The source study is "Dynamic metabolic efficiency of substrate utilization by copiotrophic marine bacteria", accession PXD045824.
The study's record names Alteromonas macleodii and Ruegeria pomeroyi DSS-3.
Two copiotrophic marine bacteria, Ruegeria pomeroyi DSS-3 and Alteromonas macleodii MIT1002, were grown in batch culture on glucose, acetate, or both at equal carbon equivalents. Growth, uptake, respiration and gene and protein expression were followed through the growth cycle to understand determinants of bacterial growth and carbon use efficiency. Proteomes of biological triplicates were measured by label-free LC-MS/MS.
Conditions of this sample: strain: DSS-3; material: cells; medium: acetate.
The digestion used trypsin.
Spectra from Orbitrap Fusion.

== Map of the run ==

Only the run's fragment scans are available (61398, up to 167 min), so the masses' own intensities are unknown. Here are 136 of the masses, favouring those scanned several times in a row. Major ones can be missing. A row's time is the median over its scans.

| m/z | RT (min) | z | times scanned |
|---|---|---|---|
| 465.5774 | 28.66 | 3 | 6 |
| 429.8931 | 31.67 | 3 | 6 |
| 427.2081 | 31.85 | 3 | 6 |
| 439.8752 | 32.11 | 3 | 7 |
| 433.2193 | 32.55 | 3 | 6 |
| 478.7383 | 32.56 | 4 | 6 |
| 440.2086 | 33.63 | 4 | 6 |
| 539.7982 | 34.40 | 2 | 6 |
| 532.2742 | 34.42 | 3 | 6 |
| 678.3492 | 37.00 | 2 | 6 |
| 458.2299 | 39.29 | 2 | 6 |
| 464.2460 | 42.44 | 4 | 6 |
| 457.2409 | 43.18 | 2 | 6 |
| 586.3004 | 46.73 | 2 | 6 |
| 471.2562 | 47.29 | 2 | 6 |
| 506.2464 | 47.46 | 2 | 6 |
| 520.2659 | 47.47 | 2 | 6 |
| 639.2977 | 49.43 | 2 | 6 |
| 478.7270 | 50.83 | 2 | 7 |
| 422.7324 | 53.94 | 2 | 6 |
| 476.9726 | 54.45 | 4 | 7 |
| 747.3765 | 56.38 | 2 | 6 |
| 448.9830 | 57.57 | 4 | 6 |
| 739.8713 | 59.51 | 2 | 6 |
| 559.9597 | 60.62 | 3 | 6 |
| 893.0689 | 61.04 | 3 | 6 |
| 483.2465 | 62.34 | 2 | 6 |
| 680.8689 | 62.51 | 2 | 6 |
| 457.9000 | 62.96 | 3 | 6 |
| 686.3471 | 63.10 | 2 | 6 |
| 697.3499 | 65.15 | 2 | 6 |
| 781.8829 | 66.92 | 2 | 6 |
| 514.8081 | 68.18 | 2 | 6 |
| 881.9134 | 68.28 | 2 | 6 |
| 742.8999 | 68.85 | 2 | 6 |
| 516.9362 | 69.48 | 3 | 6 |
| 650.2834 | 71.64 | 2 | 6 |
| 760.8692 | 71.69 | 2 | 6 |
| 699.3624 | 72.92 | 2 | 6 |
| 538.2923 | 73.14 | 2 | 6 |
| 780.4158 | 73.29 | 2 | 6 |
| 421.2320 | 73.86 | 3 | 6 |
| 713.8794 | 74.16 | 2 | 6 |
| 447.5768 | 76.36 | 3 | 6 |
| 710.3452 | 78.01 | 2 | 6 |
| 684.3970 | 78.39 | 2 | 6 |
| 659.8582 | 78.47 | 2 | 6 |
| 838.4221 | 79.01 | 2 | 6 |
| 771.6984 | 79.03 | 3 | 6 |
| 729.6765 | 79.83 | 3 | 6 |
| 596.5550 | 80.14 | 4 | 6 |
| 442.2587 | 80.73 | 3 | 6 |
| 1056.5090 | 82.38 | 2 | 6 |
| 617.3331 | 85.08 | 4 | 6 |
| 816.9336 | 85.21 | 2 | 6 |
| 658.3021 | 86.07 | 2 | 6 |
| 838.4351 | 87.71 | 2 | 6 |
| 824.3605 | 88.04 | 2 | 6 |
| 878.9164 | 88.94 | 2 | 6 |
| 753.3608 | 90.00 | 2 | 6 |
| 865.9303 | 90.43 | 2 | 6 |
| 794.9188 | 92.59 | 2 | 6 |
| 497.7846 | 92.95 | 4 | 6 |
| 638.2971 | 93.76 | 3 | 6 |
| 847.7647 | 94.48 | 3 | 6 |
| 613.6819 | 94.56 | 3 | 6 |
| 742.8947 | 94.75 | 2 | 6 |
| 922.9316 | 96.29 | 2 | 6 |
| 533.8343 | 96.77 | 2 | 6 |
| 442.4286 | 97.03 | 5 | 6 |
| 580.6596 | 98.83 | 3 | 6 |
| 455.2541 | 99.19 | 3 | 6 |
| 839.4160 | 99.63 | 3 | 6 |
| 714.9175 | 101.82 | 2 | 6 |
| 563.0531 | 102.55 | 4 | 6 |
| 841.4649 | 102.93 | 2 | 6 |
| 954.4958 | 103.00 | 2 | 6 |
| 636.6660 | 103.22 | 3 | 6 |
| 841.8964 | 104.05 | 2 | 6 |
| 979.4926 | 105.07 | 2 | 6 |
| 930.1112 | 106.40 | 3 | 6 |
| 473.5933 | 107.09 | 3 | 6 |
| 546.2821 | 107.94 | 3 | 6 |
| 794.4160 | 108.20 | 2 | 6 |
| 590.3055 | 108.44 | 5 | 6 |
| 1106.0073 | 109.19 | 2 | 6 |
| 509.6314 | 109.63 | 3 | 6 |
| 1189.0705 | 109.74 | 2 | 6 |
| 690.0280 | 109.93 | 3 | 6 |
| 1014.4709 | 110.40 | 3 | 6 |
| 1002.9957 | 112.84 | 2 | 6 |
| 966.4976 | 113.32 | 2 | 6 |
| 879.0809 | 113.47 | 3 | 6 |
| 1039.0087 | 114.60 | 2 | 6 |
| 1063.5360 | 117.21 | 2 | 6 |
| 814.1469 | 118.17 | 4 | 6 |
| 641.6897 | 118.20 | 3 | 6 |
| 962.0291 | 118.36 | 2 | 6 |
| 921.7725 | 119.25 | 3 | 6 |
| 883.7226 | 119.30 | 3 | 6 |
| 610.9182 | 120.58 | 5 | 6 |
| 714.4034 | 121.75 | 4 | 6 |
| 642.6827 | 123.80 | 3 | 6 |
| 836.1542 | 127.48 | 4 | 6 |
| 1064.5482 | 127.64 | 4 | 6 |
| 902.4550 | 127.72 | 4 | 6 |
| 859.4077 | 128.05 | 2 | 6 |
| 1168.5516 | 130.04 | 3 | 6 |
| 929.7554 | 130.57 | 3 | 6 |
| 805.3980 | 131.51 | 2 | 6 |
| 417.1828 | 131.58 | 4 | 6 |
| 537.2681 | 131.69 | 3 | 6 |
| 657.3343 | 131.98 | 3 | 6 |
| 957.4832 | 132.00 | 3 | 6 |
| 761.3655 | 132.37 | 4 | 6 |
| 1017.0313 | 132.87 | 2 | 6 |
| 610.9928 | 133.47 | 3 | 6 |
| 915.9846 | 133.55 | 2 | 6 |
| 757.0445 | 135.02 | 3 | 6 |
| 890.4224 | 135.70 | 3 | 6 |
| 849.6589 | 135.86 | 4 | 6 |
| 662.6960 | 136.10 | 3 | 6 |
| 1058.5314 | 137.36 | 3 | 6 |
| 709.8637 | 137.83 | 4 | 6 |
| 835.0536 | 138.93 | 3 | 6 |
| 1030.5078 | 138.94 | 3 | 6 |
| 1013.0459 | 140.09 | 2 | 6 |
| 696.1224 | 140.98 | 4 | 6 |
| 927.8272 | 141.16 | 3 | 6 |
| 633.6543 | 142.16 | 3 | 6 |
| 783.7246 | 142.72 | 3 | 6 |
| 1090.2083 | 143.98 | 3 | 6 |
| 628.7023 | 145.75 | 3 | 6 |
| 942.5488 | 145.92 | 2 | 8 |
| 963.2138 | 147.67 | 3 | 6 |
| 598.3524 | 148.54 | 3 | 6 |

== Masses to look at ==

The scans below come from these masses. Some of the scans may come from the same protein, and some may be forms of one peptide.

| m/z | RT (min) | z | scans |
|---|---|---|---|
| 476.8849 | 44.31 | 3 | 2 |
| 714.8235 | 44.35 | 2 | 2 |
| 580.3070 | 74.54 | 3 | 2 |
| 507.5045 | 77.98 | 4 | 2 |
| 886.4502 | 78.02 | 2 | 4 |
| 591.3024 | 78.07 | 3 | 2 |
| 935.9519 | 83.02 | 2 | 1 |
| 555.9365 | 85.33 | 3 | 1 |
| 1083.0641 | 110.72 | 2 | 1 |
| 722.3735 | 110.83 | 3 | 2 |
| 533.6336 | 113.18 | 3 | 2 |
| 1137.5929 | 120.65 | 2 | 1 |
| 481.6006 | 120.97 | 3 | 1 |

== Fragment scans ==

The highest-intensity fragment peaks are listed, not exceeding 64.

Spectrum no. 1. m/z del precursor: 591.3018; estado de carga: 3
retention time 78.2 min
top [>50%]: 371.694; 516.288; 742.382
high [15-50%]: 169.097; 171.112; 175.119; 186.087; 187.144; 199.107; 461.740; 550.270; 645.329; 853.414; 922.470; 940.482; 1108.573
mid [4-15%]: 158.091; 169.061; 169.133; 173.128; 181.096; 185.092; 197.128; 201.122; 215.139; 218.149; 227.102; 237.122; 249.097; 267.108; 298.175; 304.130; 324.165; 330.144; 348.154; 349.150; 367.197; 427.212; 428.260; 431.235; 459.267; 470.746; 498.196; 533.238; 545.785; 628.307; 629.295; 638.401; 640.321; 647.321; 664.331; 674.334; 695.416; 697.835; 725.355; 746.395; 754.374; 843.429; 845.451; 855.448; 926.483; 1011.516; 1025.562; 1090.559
Fragment matches:
175.119 y1 +R
459.267 y4 +GLN
516.288 y5 +G
645.329 y6 +E
742.382 y7 +P
371.694 y7++
843.429 y8 +T
940.482 y9 +P
470.746 y9++
1011.516 y10 +A
1108.573 y11 +P
186.087 b2 +AN
349.150 b3 +Y
664.331 b6 +TTL
628.307 y6-NH3
725.355 y7-NH3
922.470 y9-H2O
461.740 y9-H2O++
1090.559 y11-H2O
545.785 y11-H2O++
169.061 b2-NH3
533.238 b5-H2O
158.091 a2
169.097 int(PA)
171.112 int(GL)
181.096 int(PT-H2O)
187.144 int(TL-CO)
197.128 int(TL-H2O)
199.107 int(PT)
215.139 int(TL)
227.102 int(PE)
367.197 int(PAPT)
Interpretation: ANYTTLPAPTPEGGLNR, 99%
From: RNA polymerase sigma factor RpoH (rpoH-2, Q5LTK5)
Probable co-eluting peptide: HAGQGVPVVAC(cam)GPLGPVR, charge 3, m/z 590.99; its peaks: y4 428.260, b6 550.270, y6 638.401, b7 647.321, y7 695.416, b8 746.395, y8 855.448, y9 926.483

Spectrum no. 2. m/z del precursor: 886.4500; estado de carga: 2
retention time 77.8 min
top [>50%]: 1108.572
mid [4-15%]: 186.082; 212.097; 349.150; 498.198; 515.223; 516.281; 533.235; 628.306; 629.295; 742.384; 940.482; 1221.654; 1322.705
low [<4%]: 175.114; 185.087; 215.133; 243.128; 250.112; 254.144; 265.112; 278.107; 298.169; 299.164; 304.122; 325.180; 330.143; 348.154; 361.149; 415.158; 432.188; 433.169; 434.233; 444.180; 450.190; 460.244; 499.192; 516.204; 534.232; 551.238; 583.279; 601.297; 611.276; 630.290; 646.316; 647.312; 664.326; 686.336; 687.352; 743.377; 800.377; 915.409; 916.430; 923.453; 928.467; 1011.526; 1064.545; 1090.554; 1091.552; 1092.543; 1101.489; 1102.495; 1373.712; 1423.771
The same neutral mass as scan 1, at another charge and at about the same time. The peaks in common include that scan's b3, b6, y5, y7, y9, y10 and y11.
Fragment matches:
516.281 y5
742.384 y7 +PE
940.482 y9 +PT
1011.526 y10 +A
1108.572 y11 +P
1221.654 y12 +L
1322.705 y13 +T
1423.771 y14 +T
349.150 b3 +ANY
450.190 b4 +T
551.238 b5 +T
664.326 b6 +L
628.306 y6-NH3
923.453 y9-NH3
1090.554 y11-H2O
1091.552 y11-NH3
432.188 b4-H2O
433.169 b4-NH3
533.235 b5-H2O
646.316 b6-H2O
647.312 b6-NH3
743.377 b7-H2O
Interpretation: ANYTTLPAPTPEGGLNR, 99%
From: RNA polymerase sigma factor RpoH (rpoH-2, Q5LTK5)

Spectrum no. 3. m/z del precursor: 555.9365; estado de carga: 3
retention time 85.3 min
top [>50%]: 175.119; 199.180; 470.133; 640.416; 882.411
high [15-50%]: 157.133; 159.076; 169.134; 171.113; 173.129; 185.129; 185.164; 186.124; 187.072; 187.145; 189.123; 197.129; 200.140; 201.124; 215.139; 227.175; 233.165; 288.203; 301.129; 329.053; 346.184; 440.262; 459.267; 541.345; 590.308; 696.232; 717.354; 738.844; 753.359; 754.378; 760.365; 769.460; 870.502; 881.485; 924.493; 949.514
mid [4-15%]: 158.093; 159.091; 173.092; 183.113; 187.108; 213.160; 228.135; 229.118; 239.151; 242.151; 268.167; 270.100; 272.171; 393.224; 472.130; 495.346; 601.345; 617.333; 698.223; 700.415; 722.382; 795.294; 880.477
Fragment matches: none made
Interpretation: not identified

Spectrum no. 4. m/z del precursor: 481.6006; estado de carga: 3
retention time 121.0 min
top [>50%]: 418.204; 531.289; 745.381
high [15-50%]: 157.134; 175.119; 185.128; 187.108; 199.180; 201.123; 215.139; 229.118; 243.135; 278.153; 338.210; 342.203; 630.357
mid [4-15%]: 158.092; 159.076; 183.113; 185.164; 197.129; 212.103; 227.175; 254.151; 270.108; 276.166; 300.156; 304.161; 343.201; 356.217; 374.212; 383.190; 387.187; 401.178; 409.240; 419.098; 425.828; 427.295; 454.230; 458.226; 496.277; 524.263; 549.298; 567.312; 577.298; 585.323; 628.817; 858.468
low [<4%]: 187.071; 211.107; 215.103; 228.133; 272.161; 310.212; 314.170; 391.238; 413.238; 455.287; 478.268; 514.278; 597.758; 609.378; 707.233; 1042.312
Fragment matches:
175.119 y1 +R
304.161 y2 +E
418.204 y3 +N
531.289 y4 +L
630.357 y5 +V
745.381 y6 +D
858.468 y7 +L
243.135 b2 +EL
356.217 b3 +L
585.323 b6 +ASA
158.092 y1-NH3
401.178 y3-NH3
338.210 b3-H2O
409.240 b4-H2O
496.277 b5-H2O
567.312 b6-H2O
215.139 a2
157.134 int(LA-CO)
159.076 int(AS)
185.128 int(LA)
187.108 int(DV-CO)
199.180 int(LL-CO)
201.123 int(LD-CO)
215.103 int(DV)
227.175 int(LL)
228.133 int(LN)
229.118 int(LD)
254.151 int(LAS-H2O)
272.161 int(LAS)
300.156 int(ALD)
387.187 int(SALD)
Interpretation: ELLASALDVLNER, 99%
From: RNA polymerase sigma factor RpoH (rpoH-2, Q5LTK5)

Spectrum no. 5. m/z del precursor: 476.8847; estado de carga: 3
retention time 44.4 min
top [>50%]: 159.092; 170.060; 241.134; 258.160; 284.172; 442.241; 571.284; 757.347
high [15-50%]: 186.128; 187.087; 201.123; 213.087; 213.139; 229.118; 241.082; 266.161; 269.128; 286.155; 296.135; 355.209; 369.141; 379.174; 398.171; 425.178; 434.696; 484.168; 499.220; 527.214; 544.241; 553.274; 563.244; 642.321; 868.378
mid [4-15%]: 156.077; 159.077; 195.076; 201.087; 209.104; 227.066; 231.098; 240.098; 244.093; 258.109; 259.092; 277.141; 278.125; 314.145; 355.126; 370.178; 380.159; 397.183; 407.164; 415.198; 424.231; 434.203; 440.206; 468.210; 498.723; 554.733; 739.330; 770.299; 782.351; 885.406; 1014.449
Fragment matches:
284.172 y2 +HK
355.209 y3 +A
442.241 y4 +S
571.284 y5 +E
642.321 y6 +A
757.347 y7 +D
379.174 y7++
885.406 y8 +Q
1014.449 y9 +E
286.155 b2 +WV
415.198 b3 +E
544.241 b4 +E
266.161 y2-H2O
424.231 y4-H2O
553.274 y5-H2O
277.141 y5-H2O++
739.330 y7-H2O
868.378 y8-NH3
434.203 y8-H2O++
434.696 y8-NH3++
498.723 y9-H2O++
563.244 y10-H2O++
397.183 b3-H2O
770.299 b6-NH3
258.160 a2
159.077 int(SA)
201.087 int(AE)
201.123 int(VE-CO)
209.104 int(AH)
229.118 int(VE)
231.098 int(EE-CO)
240.098 int(EQ-H2O)
241.082 int(EE-H2O)
244.093 int(QD)
258.109 int(EQ)
259.092 int(EE)
278.125 int(SAH-H2O)
296.135 int(SAH)
425.178 int(ESAH)
159.092 imm. W
Interpretation: WVEEQDAESAHK, 99%
From: RNA polymerase sigma factor RpoH (rpoH-2, Q5LTK5)

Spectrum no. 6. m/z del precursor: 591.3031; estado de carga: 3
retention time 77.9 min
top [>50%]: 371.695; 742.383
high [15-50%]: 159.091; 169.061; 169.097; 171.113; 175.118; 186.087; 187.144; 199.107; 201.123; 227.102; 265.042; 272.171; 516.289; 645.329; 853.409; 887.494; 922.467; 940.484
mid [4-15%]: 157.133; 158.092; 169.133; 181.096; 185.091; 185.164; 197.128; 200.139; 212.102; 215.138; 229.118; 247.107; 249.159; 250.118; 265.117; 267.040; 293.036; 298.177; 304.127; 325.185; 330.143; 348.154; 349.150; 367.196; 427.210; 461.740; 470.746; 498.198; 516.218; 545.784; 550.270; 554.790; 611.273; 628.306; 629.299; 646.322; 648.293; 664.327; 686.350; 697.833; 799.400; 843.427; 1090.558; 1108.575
Same neutral mass as scan 2, in a different charge state and at about the same time. The peaks in common include that scan's b3, b6, y5, y7, y9 and y11.
Fragment matches:
175.118 y1 +R
516.289 y5
645.329 y6 +E
742.383 y7 +P
371.695 y7++
843.427 y8 +T
940.484 y9 +P
470.746 y9++
1108.575 y11 +PA
554.790 y11++
186.087 b2 +AN
349.150 b3 +Y
664.327 b6 +TTL
628.306 y6-NH3
922.467 y9-H2O
461.740 y9-H2O++
1090.558 y11-H2O
545.784 y11-H2O++
169.061 b2-NH3
646.322 b6-H2O
158.092 a2
169.097 int(PA)
171.113 int(GL)
181.096 int(PT-H2O)
187.144 int(TL-CO)
197.128 int(TL-H2O)
199.107 int(PT)
215.138 int(TL)
227.102 int(PE)
247.107 int(YT-H2O)
265.117 int(YT)
367.196 int(PAPT)
Interpretation: ANYTTLPAPTPEGGLNR, 99%
From: RNA polymerase sigma factor RpoH (rpoH-2, Q5LTK5)

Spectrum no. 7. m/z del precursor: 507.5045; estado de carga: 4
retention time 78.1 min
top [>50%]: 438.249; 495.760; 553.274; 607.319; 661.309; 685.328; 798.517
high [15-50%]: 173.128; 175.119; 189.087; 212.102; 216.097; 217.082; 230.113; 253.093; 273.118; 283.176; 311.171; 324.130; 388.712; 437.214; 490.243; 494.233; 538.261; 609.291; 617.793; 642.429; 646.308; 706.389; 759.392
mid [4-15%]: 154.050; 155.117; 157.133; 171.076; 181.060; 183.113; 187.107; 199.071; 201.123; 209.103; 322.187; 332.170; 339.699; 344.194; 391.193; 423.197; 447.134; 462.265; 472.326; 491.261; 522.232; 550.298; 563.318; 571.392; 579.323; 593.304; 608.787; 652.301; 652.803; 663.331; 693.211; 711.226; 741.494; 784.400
Fragment matches:
175.119 y1 +R
663.331 y5
332.170 y5++
388.712 y6++ +I
438.249 y7++ +V
495.760 y8++ +D
553.274 y9++ +D
617.793 y10++ +E
661.309 y11++ +S
322.187 b3 +IAH
437.214 b4 +D
550.298 b5 +L
607.319 b6 +G
706.389 b7 +V
646.308 y5-NH3
759.392 y6-NH3
608.787 y10-H2O++
652.301 y11-H2O++
652.803 y11-NH3++
157.133 a2
579.323 a6
173.128 int(IS-CO)
183.113 int(IS-H2O)
187.107 int(VS)
189.087 int(SE-CO)
199.071 int(SE-H2O)
201.123 int(IS)
209.103 int(AH)
217.082 int(SE)
253.093 int(HD)
324.130 int(AHD)
423.197 int(HDLG)
447.134 int(SEDD)
609.291 y10-H2O++ isotope
Interpretation: IAHDLGVSEDDVISMNRR, 99%
From: RNA polymerase sigma factor RpoH (rpoH-2, Q5LTK5)
Probable co-eluting peptide: GATVFFTDR, charge 2, m/z 507.26; its peaks: b3 230.113, y3 391.193, y4 538.261, y5 685.328, y6 784.400

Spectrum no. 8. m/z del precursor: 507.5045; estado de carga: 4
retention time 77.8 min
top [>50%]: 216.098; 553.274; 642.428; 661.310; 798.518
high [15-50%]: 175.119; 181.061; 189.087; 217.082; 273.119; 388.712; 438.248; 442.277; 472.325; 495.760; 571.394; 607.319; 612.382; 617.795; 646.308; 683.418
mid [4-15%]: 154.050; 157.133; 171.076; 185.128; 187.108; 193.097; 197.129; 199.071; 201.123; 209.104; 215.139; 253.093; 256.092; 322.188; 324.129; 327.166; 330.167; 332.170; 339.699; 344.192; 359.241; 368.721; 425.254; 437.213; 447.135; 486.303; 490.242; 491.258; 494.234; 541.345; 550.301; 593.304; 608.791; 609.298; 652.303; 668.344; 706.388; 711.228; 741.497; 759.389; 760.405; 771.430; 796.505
Same precursor as scan 7 and at about the same time. Recurring here: scan 7's y1, y5++, y6++, y7++, y8++, y9++, y10++ and y11++.
Fragment matches:
175.119 y1 +R
332.170 y5++
388.712 y6++ +I
438.248 y7++ +V
495.760 y8++ +D
553.274 y9++ +D
617.795 y10++ +E
661.310 y11++ +S
185.128 b2 +IA
322.188 b3 +H
437.213 b4 +D
550.301 b5 +L
607.319 b6 +G
706.388 b7 +V
646.308 y5-NH3
759.389 y6-NH3
608.791 y10-H2O++
652.303 y11-H2O++
157.133 a2
324.129 int(AHD)
447.135 int(SEDD)
609.298 y10-H2O++ isotope
Interpretation: IAHDLGVSEDDVISMNRR, 99%
From: RNA polymerase sigma factor RpoH (rpoH-2, Q5LTK5)

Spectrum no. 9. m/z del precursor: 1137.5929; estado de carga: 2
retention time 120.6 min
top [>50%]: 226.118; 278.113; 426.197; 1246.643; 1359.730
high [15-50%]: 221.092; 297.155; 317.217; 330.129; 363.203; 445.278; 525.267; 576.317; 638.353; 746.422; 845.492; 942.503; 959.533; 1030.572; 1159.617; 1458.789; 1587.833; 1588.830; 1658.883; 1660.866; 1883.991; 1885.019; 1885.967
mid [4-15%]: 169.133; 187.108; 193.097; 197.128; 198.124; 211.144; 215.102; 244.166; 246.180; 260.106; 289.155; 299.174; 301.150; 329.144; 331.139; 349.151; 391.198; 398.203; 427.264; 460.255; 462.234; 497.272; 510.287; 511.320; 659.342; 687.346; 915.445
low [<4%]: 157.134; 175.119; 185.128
Fragment matches:
246.180 y2 +VK
317.217 y3 +A
445.278 y4 +Q
576.317 y5 +M
746.422 y7 +GL
845.492 y8 +V
959.533 y9 +N
1030.572 y10 +A
1159.617 y11 +E
1246.643 y12 +S
1359.730 y13 +I
1458.789 y14 +V
1587.833 y15 +E
1658.883 y16 +A
1883.991 y18 +PQ
942.503 y18++
221.092 b2 +GY
278.113 b3 +G
391.198 b4 +L
687.346 b7 +PQA
427.264 y4-H2O
260.106 b3-H2O
193.097 a2
363.203 a4
198.124 int(PQ-CO)
211.144 int(LP)
226.118 int(PQ)
297.155 int(PQA)
329.144 int(QAE)
426.197 int(PQAE)
525.267 int(PQAEV)
638.353 int(PQAEVI)
1588.830 y15 isotope
Interpretation: GYGLPQAEVISEANVGLMQAVK, 99%
From: RNA polymerase sigma factor RpoH (rpoH-2, Q5LTK5)

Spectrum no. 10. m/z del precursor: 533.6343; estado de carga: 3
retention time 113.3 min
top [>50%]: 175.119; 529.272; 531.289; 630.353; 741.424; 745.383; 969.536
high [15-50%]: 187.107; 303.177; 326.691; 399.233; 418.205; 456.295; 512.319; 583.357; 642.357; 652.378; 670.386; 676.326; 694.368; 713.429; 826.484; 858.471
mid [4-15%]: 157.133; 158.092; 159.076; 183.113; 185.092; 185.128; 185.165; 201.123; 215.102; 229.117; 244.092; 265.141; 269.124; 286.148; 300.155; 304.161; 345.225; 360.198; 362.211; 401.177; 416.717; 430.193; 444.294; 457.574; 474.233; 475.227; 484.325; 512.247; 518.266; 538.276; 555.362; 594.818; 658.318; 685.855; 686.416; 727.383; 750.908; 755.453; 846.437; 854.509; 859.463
Against scan 4, this peptide measures about 156.10 Da heavier. Shared peaks include scan 4's y1, y2, y3, y4, y5, y6 and y7. Moved by the same mass: that scan's b2 to 399.233 (b3 here), b3 to 512.319 (b4 here), b6 to 741.424 (b7 here).
Fragment matches:
175.119 y1 +R
304.161 y2 +E
418.205 y3 +N
531.289 y4 +L
630.353 y5 +V
745.383 y6 +D
858.471 y7 +L
286.148 b2 +RE
399.233 b3 +L
512.319 b4 +L
583.357 b5 +A
670.386 b6 +S
741.424 b7 +A
854.509 b8 +L
969.536 b9 +D
158.092 y1-NH3
401.177 y3-NH3
269.124 b2-NH3
652.378 b6-H2O
326.691 b6-H2O++
362.211 b7-H2O++
484.325 a4
555.362 a5
713.429 a7
157.133 int(LA-CO)
159.076 int(AS)
185.128 int(LA)
187.107 int(DV-CO)
201.123 int(LD-CO)
215.102 int(DV)
229.117 int(LD)
244.092 int(NE)
300.155 int(ALD)
Interpretation: RELLASALDVLNER, 99%
From: RNA polymerase sigma factor RpoH (rpoH-2, Q5LTK5)

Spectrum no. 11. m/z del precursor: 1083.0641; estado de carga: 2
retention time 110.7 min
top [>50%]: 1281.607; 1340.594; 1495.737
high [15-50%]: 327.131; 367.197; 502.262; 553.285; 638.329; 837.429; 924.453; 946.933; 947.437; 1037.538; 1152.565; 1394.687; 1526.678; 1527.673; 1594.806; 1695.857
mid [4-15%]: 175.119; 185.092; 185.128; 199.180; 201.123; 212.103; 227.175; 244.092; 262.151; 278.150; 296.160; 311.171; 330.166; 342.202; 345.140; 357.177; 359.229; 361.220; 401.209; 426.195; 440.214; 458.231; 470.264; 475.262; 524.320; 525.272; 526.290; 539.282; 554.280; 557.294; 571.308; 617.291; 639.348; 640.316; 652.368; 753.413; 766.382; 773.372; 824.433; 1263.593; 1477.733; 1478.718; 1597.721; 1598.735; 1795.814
Fragment matches:
175.119 y1 +R
262.151 y2 +S
361.220 y3 +V
475.262 y4 +N
638.329 y5 +Y
766.382 y6 +Q
924.453 y8 +SA
1037.538 y9 +L
1152.565 y10 +D
1281.607 y11 +E
1394.687 y12 +L
1495.737 y13 +T
1594.806 y14 +V
1695.857 y15 +T
227.175 b2 +LL
342.202 b3 +D
470.264 b4 +Q
571.308 b5 +T
458.231 y4-NH3
1263.593 y11-H2O
1477.733 y13-H2O
1478.718 y13-NH3
554.280 b5-NH3
652.368 b6-H2O
753.413 b7-H2O
199.180 a2
201.123 int(TV)
244.092 int(DQ)
327.131 int(DQT-H2O)
345.140 int(DQT)
357.177 int(LDQ)
Interpretation: LLDQTVTLEDLSAQYNVSR, 90%
From: RNA polymerase sigma factor RpoH (rpoH-2, Q5LTK5)
Probable co-eluting peptide: IASPPTAWPC(cam)FYGVDTPER, charge 2, m/z 1082.52; its peaks: b2 185.128, y4 502.262, y5 617.291, b8 824.433, y11 1340.594, y12 1526.678, y15 1795.814

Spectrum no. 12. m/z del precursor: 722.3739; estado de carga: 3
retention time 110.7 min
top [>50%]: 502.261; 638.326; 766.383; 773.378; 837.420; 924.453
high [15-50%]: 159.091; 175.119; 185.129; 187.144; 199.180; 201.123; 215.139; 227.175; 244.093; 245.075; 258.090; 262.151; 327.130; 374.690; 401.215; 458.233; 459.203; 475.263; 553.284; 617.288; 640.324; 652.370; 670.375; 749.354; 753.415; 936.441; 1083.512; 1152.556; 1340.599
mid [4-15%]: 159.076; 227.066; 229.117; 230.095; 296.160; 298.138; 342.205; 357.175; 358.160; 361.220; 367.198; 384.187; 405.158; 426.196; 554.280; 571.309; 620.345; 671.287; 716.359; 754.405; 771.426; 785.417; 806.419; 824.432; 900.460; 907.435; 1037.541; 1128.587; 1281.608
The same neutral mass as scan 11, at another charge and at about the same time. Recurring here: that scan's y3, y4, y5, y6, y8, y9, y10 and y11.
Fragment matches:
175.119 y1 +R
262.151 y2 +S
361.220 y3 +V
475.263 y4 +N
638.326 y5 +Y
766.383 y6 +Q
837.420 y7 +A
924.453 y8 +S
1037.541 y9 +L
1152.556 y10 +D
1281.608 y11 +E
227.175 b2 +LL
342.205 b3 +D
571.309 b5 +QT
670.375 b6 +V
771.426 b7 +T
1128.587 b10 +LED
458.233 y4-NH3
749.354 y6-NH3
374.690 y6-H2O++
907.435 y8-NH3
554.280 b5-NH3
652.370 b6-H2O
753.415 b7-H2O
754.405 b7-NH3
199.180 a2
159.076 int(SA)
187.144 int(TL-CO)
201.123 int(TV)
215.139 int(TL)
227.066 int(ED-H2O)
229.117 int(LD)
244.093 int(DQ)
245.075 int(ED)
357.175 int(LDQ)
358.160 int(LED)
Interpretation: LLDQTVTLEDLSAQYNVSR, 99%
From: RNA polymerase sigma factor RpoH (rpoH-2, Q5LTK5)
Probable co-eluting peptide: IASPPTAWPC(cam)FYGVDTPER, charge 3, m/z 722.01; its peaks: b2 185.129, y3 401.215, y4 502.261, y5 617.288, y6 716.359, y7 773.378, b8 824.432, y8 936.441, y9 1083.512, y11 1340.599

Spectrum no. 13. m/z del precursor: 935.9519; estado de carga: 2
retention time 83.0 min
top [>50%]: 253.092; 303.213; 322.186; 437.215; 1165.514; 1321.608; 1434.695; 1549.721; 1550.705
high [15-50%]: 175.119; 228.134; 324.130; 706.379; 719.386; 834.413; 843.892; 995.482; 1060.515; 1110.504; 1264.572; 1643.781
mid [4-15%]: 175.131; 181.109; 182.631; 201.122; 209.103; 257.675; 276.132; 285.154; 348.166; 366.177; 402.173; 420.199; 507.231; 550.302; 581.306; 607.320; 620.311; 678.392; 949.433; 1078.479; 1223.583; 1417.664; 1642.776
Compared with scan 7, this peptide measures about 156.10 Da lighter. Recurring here: scan 7's b3, b4, b5, b6, b7 and y1. Moved by the same mass: that scan's y5 to 507.231 (y4 here).
Fragment matches:
175.119 y1 +R
420.199 y3 +MN
507.231 y4 +S
620.311 y5 +I
719.386 y6 +V
834.413 y7 +D
949.433 y8 +D
1078.479 y9 +E
1165.514 y10 +S
1264.572 y11 +V
1321.608 y12 +G
1434.695 y13 +L
1549.721 y14 +D
843.892 y15++ +H
322.186 b3 +IAH
437.215 b4 +D
550.302 b5 +L
607.320 b6 +G
706.379 b7 +V
1417.664 y13-NH3
678.392 a7
181.109 int(AH-CO)
201.122 int(IS)
209.103 int(AH)
253.092 int(HD)
324.130 int(AHD)
366.177 int(HDL)
Interpretation: IAHDLGVSEDDVISMNR, 99%
From: RNA polymerase sigma factor RpoH (rpoH-2, Q5LTK5)

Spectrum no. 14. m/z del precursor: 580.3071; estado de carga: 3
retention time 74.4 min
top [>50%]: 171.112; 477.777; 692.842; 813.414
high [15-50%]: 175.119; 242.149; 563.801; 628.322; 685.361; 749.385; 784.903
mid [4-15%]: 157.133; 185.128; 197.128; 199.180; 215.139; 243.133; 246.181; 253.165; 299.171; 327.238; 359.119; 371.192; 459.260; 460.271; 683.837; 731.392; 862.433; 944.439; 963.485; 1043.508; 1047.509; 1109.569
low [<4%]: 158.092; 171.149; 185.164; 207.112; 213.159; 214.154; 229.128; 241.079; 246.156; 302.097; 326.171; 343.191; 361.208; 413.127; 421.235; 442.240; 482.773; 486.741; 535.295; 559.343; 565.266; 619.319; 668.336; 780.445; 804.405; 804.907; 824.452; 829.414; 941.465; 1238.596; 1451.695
Fragment matches:
175.119 y1 +R
246.156 y2 +A
685.361 y6
421.235 y7++ +R
477.777 y8++ +L
535.295 y9++ +D
563.801 y10++ +G
628.322 y11++ +E
692.842 y12++ +E
749.385 y13++ +L
784.903 y14++ +A
813.414 y15++ +G
171.112 b2 +IG
242.149 b3 +A
158.092 y1-NH3
229.128 y2-NH3
442.240 y4-NH3
668.336 y6-NH3
1109.569 y10-NH3
619.319 y11-H2O++
683.837 y12-H2O++
804.405 y15-H2O++
804.907 y15-NH3++
214.154 a3
157.133 int(AL-CO)
185.128 int(AL)
215.139 int(LE-CO)
243.133 int(LE)
302.097 int(EGD)
371.192 int(GALE)
Interpretation: IGALEEGDLRPENVAR, 99%
From: RNA polymerase sigma factor RpoH (rpoH-2, Q5LTK5)
Probable co-eluting peptide: LGQMGDVVDVK, charge 2, m/z 580.80; its peaks: y2 246.181, b3 299.171, y3 361.208, y5 559.343, y7 731.392, y8 862.433, y10 1047.509

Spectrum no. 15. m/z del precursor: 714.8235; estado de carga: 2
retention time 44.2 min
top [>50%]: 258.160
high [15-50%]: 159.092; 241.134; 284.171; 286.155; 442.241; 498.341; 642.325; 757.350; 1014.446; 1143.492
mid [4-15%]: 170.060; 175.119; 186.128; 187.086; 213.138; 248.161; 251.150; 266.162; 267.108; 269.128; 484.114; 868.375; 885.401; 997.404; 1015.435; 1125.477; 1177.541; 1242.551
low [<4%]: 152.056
Same neutral mass as scan 5, in a different charge state and at about the same time. Shared peaks include that scan's b2, y2, y4, y6, y7, y8 and y9.
Fragment matches:
284.171 y2 +HK
442.241 y4 +SA
642.325 y6 +AE
757.350 y7 +D
885.401 y8 +Q
1014.446 y9 +E
1143.492 y10 +E
1242.551 y11 +V
286.155 b2 +WV
266.162 y2-H2O
868.375 y8-NH3
1125.477 y10-H2O
258.160 a2
159.092 imm. W
Interpretation: WVEEQDAESAHK, 99%
From: RNA polymerase sigma factor RpoH (rpoH-2, Q5LTK5)

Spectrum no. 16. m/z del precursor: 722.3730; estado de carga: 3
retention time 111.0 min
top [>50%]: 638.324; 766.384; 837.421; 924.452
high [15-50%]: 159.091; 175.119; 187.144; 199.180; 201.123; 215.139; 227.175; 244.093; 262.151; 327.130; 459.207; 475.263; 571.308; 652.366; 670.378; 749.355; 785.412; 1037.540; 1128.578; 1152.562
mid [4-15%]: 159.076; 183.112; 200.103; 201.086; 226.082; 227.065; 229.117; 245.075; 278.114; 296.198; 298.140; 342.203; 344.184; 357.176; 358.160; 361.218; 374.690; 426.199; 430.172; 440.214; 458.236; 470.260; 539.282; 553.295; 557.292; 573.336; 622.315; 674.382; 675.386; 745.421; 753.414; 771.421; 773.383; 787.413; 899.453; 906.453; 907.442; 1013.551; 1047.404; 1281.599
Same precursor as scan 12 and at about the same time. The peaks in common include that scan's y4, y5, y6, y7, y8, y9, y10 and y11.
Fragment matches:
175.119 y1 +R
262.151 y2 +S
361.218 y3 +V
475.263 y4 +N
638.324 y5 +Y
766.384 y6 +Q
837.421 y7 +A
924.452 y8 +S
1037.540 y9 +L
1152.562 y10 +D
1281.599 y11 +E
227.175 b2 +LL
342.203 b3 +D
470.260 b4 +Q
571.308 b5 +T
670.378 b6 +V
771.421 b7 +T
1013.551 b9 +LE
1128.578 b10 +D
458.236 y4-NH3
749.355 y6-NH3
374.690 y6-H2O++
553.295 b5-H2O
652.366 b6-H2O
753.414 b7-H2O
199.180 a2
159.076 int(SA)
183.112 int(TV-H2O)
187.144 int(TL-CO)
200.103 int(AQ)
201.123 int(TV)
215.139 int(TL)
227.065 int(ED-H2O)
229.117 int(LD)
244.093 int(DQ)
245.075 int(ED)
278.114 int(YN)
344.184 int(TLE)
357.176 int(LDQ)
358.160 int(LED)
459.207 int(TLED)
Interpretation: LLDQTVTLEDLSAQYNVSR, 99%
From: RNA polymerase sigma factor RpoH (rpoH-2, Q5LTK5)
Probable co-eluting peptide: TDMGGQGGDIDVAEAATGLIDR, charge 3, m/z 721.34; its peaks: y5 573.336, y6 674.382, y7 745.421, b11 1047.404

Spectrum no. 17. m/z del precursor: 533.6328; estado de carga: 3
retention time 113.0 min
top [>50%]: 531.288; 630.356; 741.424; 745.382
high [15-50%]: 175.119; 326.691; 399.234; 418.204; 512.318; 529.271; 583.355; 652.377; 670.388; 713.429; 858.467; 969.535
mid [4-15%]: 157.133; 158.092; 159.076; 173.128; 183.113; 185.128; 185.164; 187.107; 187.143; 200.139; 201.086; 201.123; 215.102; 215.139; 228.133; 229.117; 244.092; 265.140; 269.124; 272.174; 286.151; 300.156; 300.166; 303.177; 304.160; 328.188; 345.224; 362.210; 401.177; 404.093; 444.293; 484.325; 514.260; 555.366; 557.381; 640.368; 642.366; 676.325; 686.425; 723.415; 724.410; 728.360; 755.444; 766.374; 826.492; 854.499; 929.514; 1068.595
Same precursor as scan 10 and at about the same time. Recurring here: that scan's b9, y1, y2, y3, y4, y5, y6 and y7.
Fragment matches:
175.119 y1 +R
304.160 y2 +E
418.204 y3 +N
531.288 y4 +L
630.356 y5 +V
745.382 y6 +D
858.467 y7 +L
286.151 b2 +RE
399.234 b3 +L
512.318 b4 +L
583.355 b5 +A
670.388 b6 +S
741.424 b7 +A
969.535 b9 +LD
1068.595 b10 +V
158.092 y1-NH3
401.177 y3-NH3
514.260 y4-NH3
728.360 y6-NH3
269.124 b2-NH3
652.377 b6-H2O
326.691 b6-H2O++
723.415 b7-H2O
362.210 b7-H2O++
484.325 a4
713.429 a7
157.133 int(LA-CO)
159.076 int(AS)
185.128 int(LA)
187.107 int(DV-CO)
200.139 int(LN-CO)
201.123 int(LD-CO)
215.102 int(DV)
228.133 int(LN)
229.117 int(LD)
244.092 int(NE)
300.156 int(ALD)
328.188 int(LDV)
Interpretation: RELLASALDVLNER, 99%
From: RNA polymerase sigma factor RpoH (rpoH-2, Q5LTK5)

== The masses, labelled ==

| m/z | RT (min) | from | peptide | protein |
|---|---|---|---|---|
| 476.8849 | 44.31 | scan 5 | WVEEQDAESAHK | rpoH-2 |
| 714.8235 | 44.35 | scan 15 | WVEEQDAESAHK | rpoH-2 |
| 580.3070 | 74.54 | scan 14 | IGALEEGDLRPENVAR | rpoH-2 |
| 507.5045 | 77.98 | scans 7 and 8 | IAHDLGVSEDDVISMNRR | rpoH-2 |
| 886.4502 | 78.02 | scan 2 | ANYTTLPAPTPEGGLNR | rpoH-2 |
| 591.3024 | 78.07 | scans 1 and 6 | ANYTTLPAPTPEGGLNR | rpoH-2 |
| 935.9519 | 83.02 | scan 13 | IAHDLGVSEDDVISMNR | rpoH-2 |
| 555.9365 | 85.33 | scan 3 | unknown | - |
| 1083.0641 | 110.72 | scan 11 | LLDQTVTLEDLSAQYNVSR | rpoH-2 |
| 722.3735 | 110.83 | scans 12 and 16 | LLDQTVTLEDLSAQYNVSR | rpoH-2 |
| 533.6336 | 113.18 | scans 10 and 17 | RELLASALDVLNER | rpoH-2 |
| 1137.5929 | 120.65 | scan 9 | GYGLPQAEVISEANVGLMQAVK | rpoH-2 |
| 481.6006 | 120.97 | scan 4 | ELLASALDVLNER | rpoH-2 |

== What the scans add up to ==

- Scans 1, 2, 4, 5, 6, 7, 8, 9, 10, 11, 12, 13, 14, 15, 16 and 17: 9 peptides of RNA polymerase sigma factor RpoH (rpoH-2, Q5LTK5). These scans cover residues 2-18, 41-52, 70-91, 146-179, 226-239 and 249-267 of its 298 residues.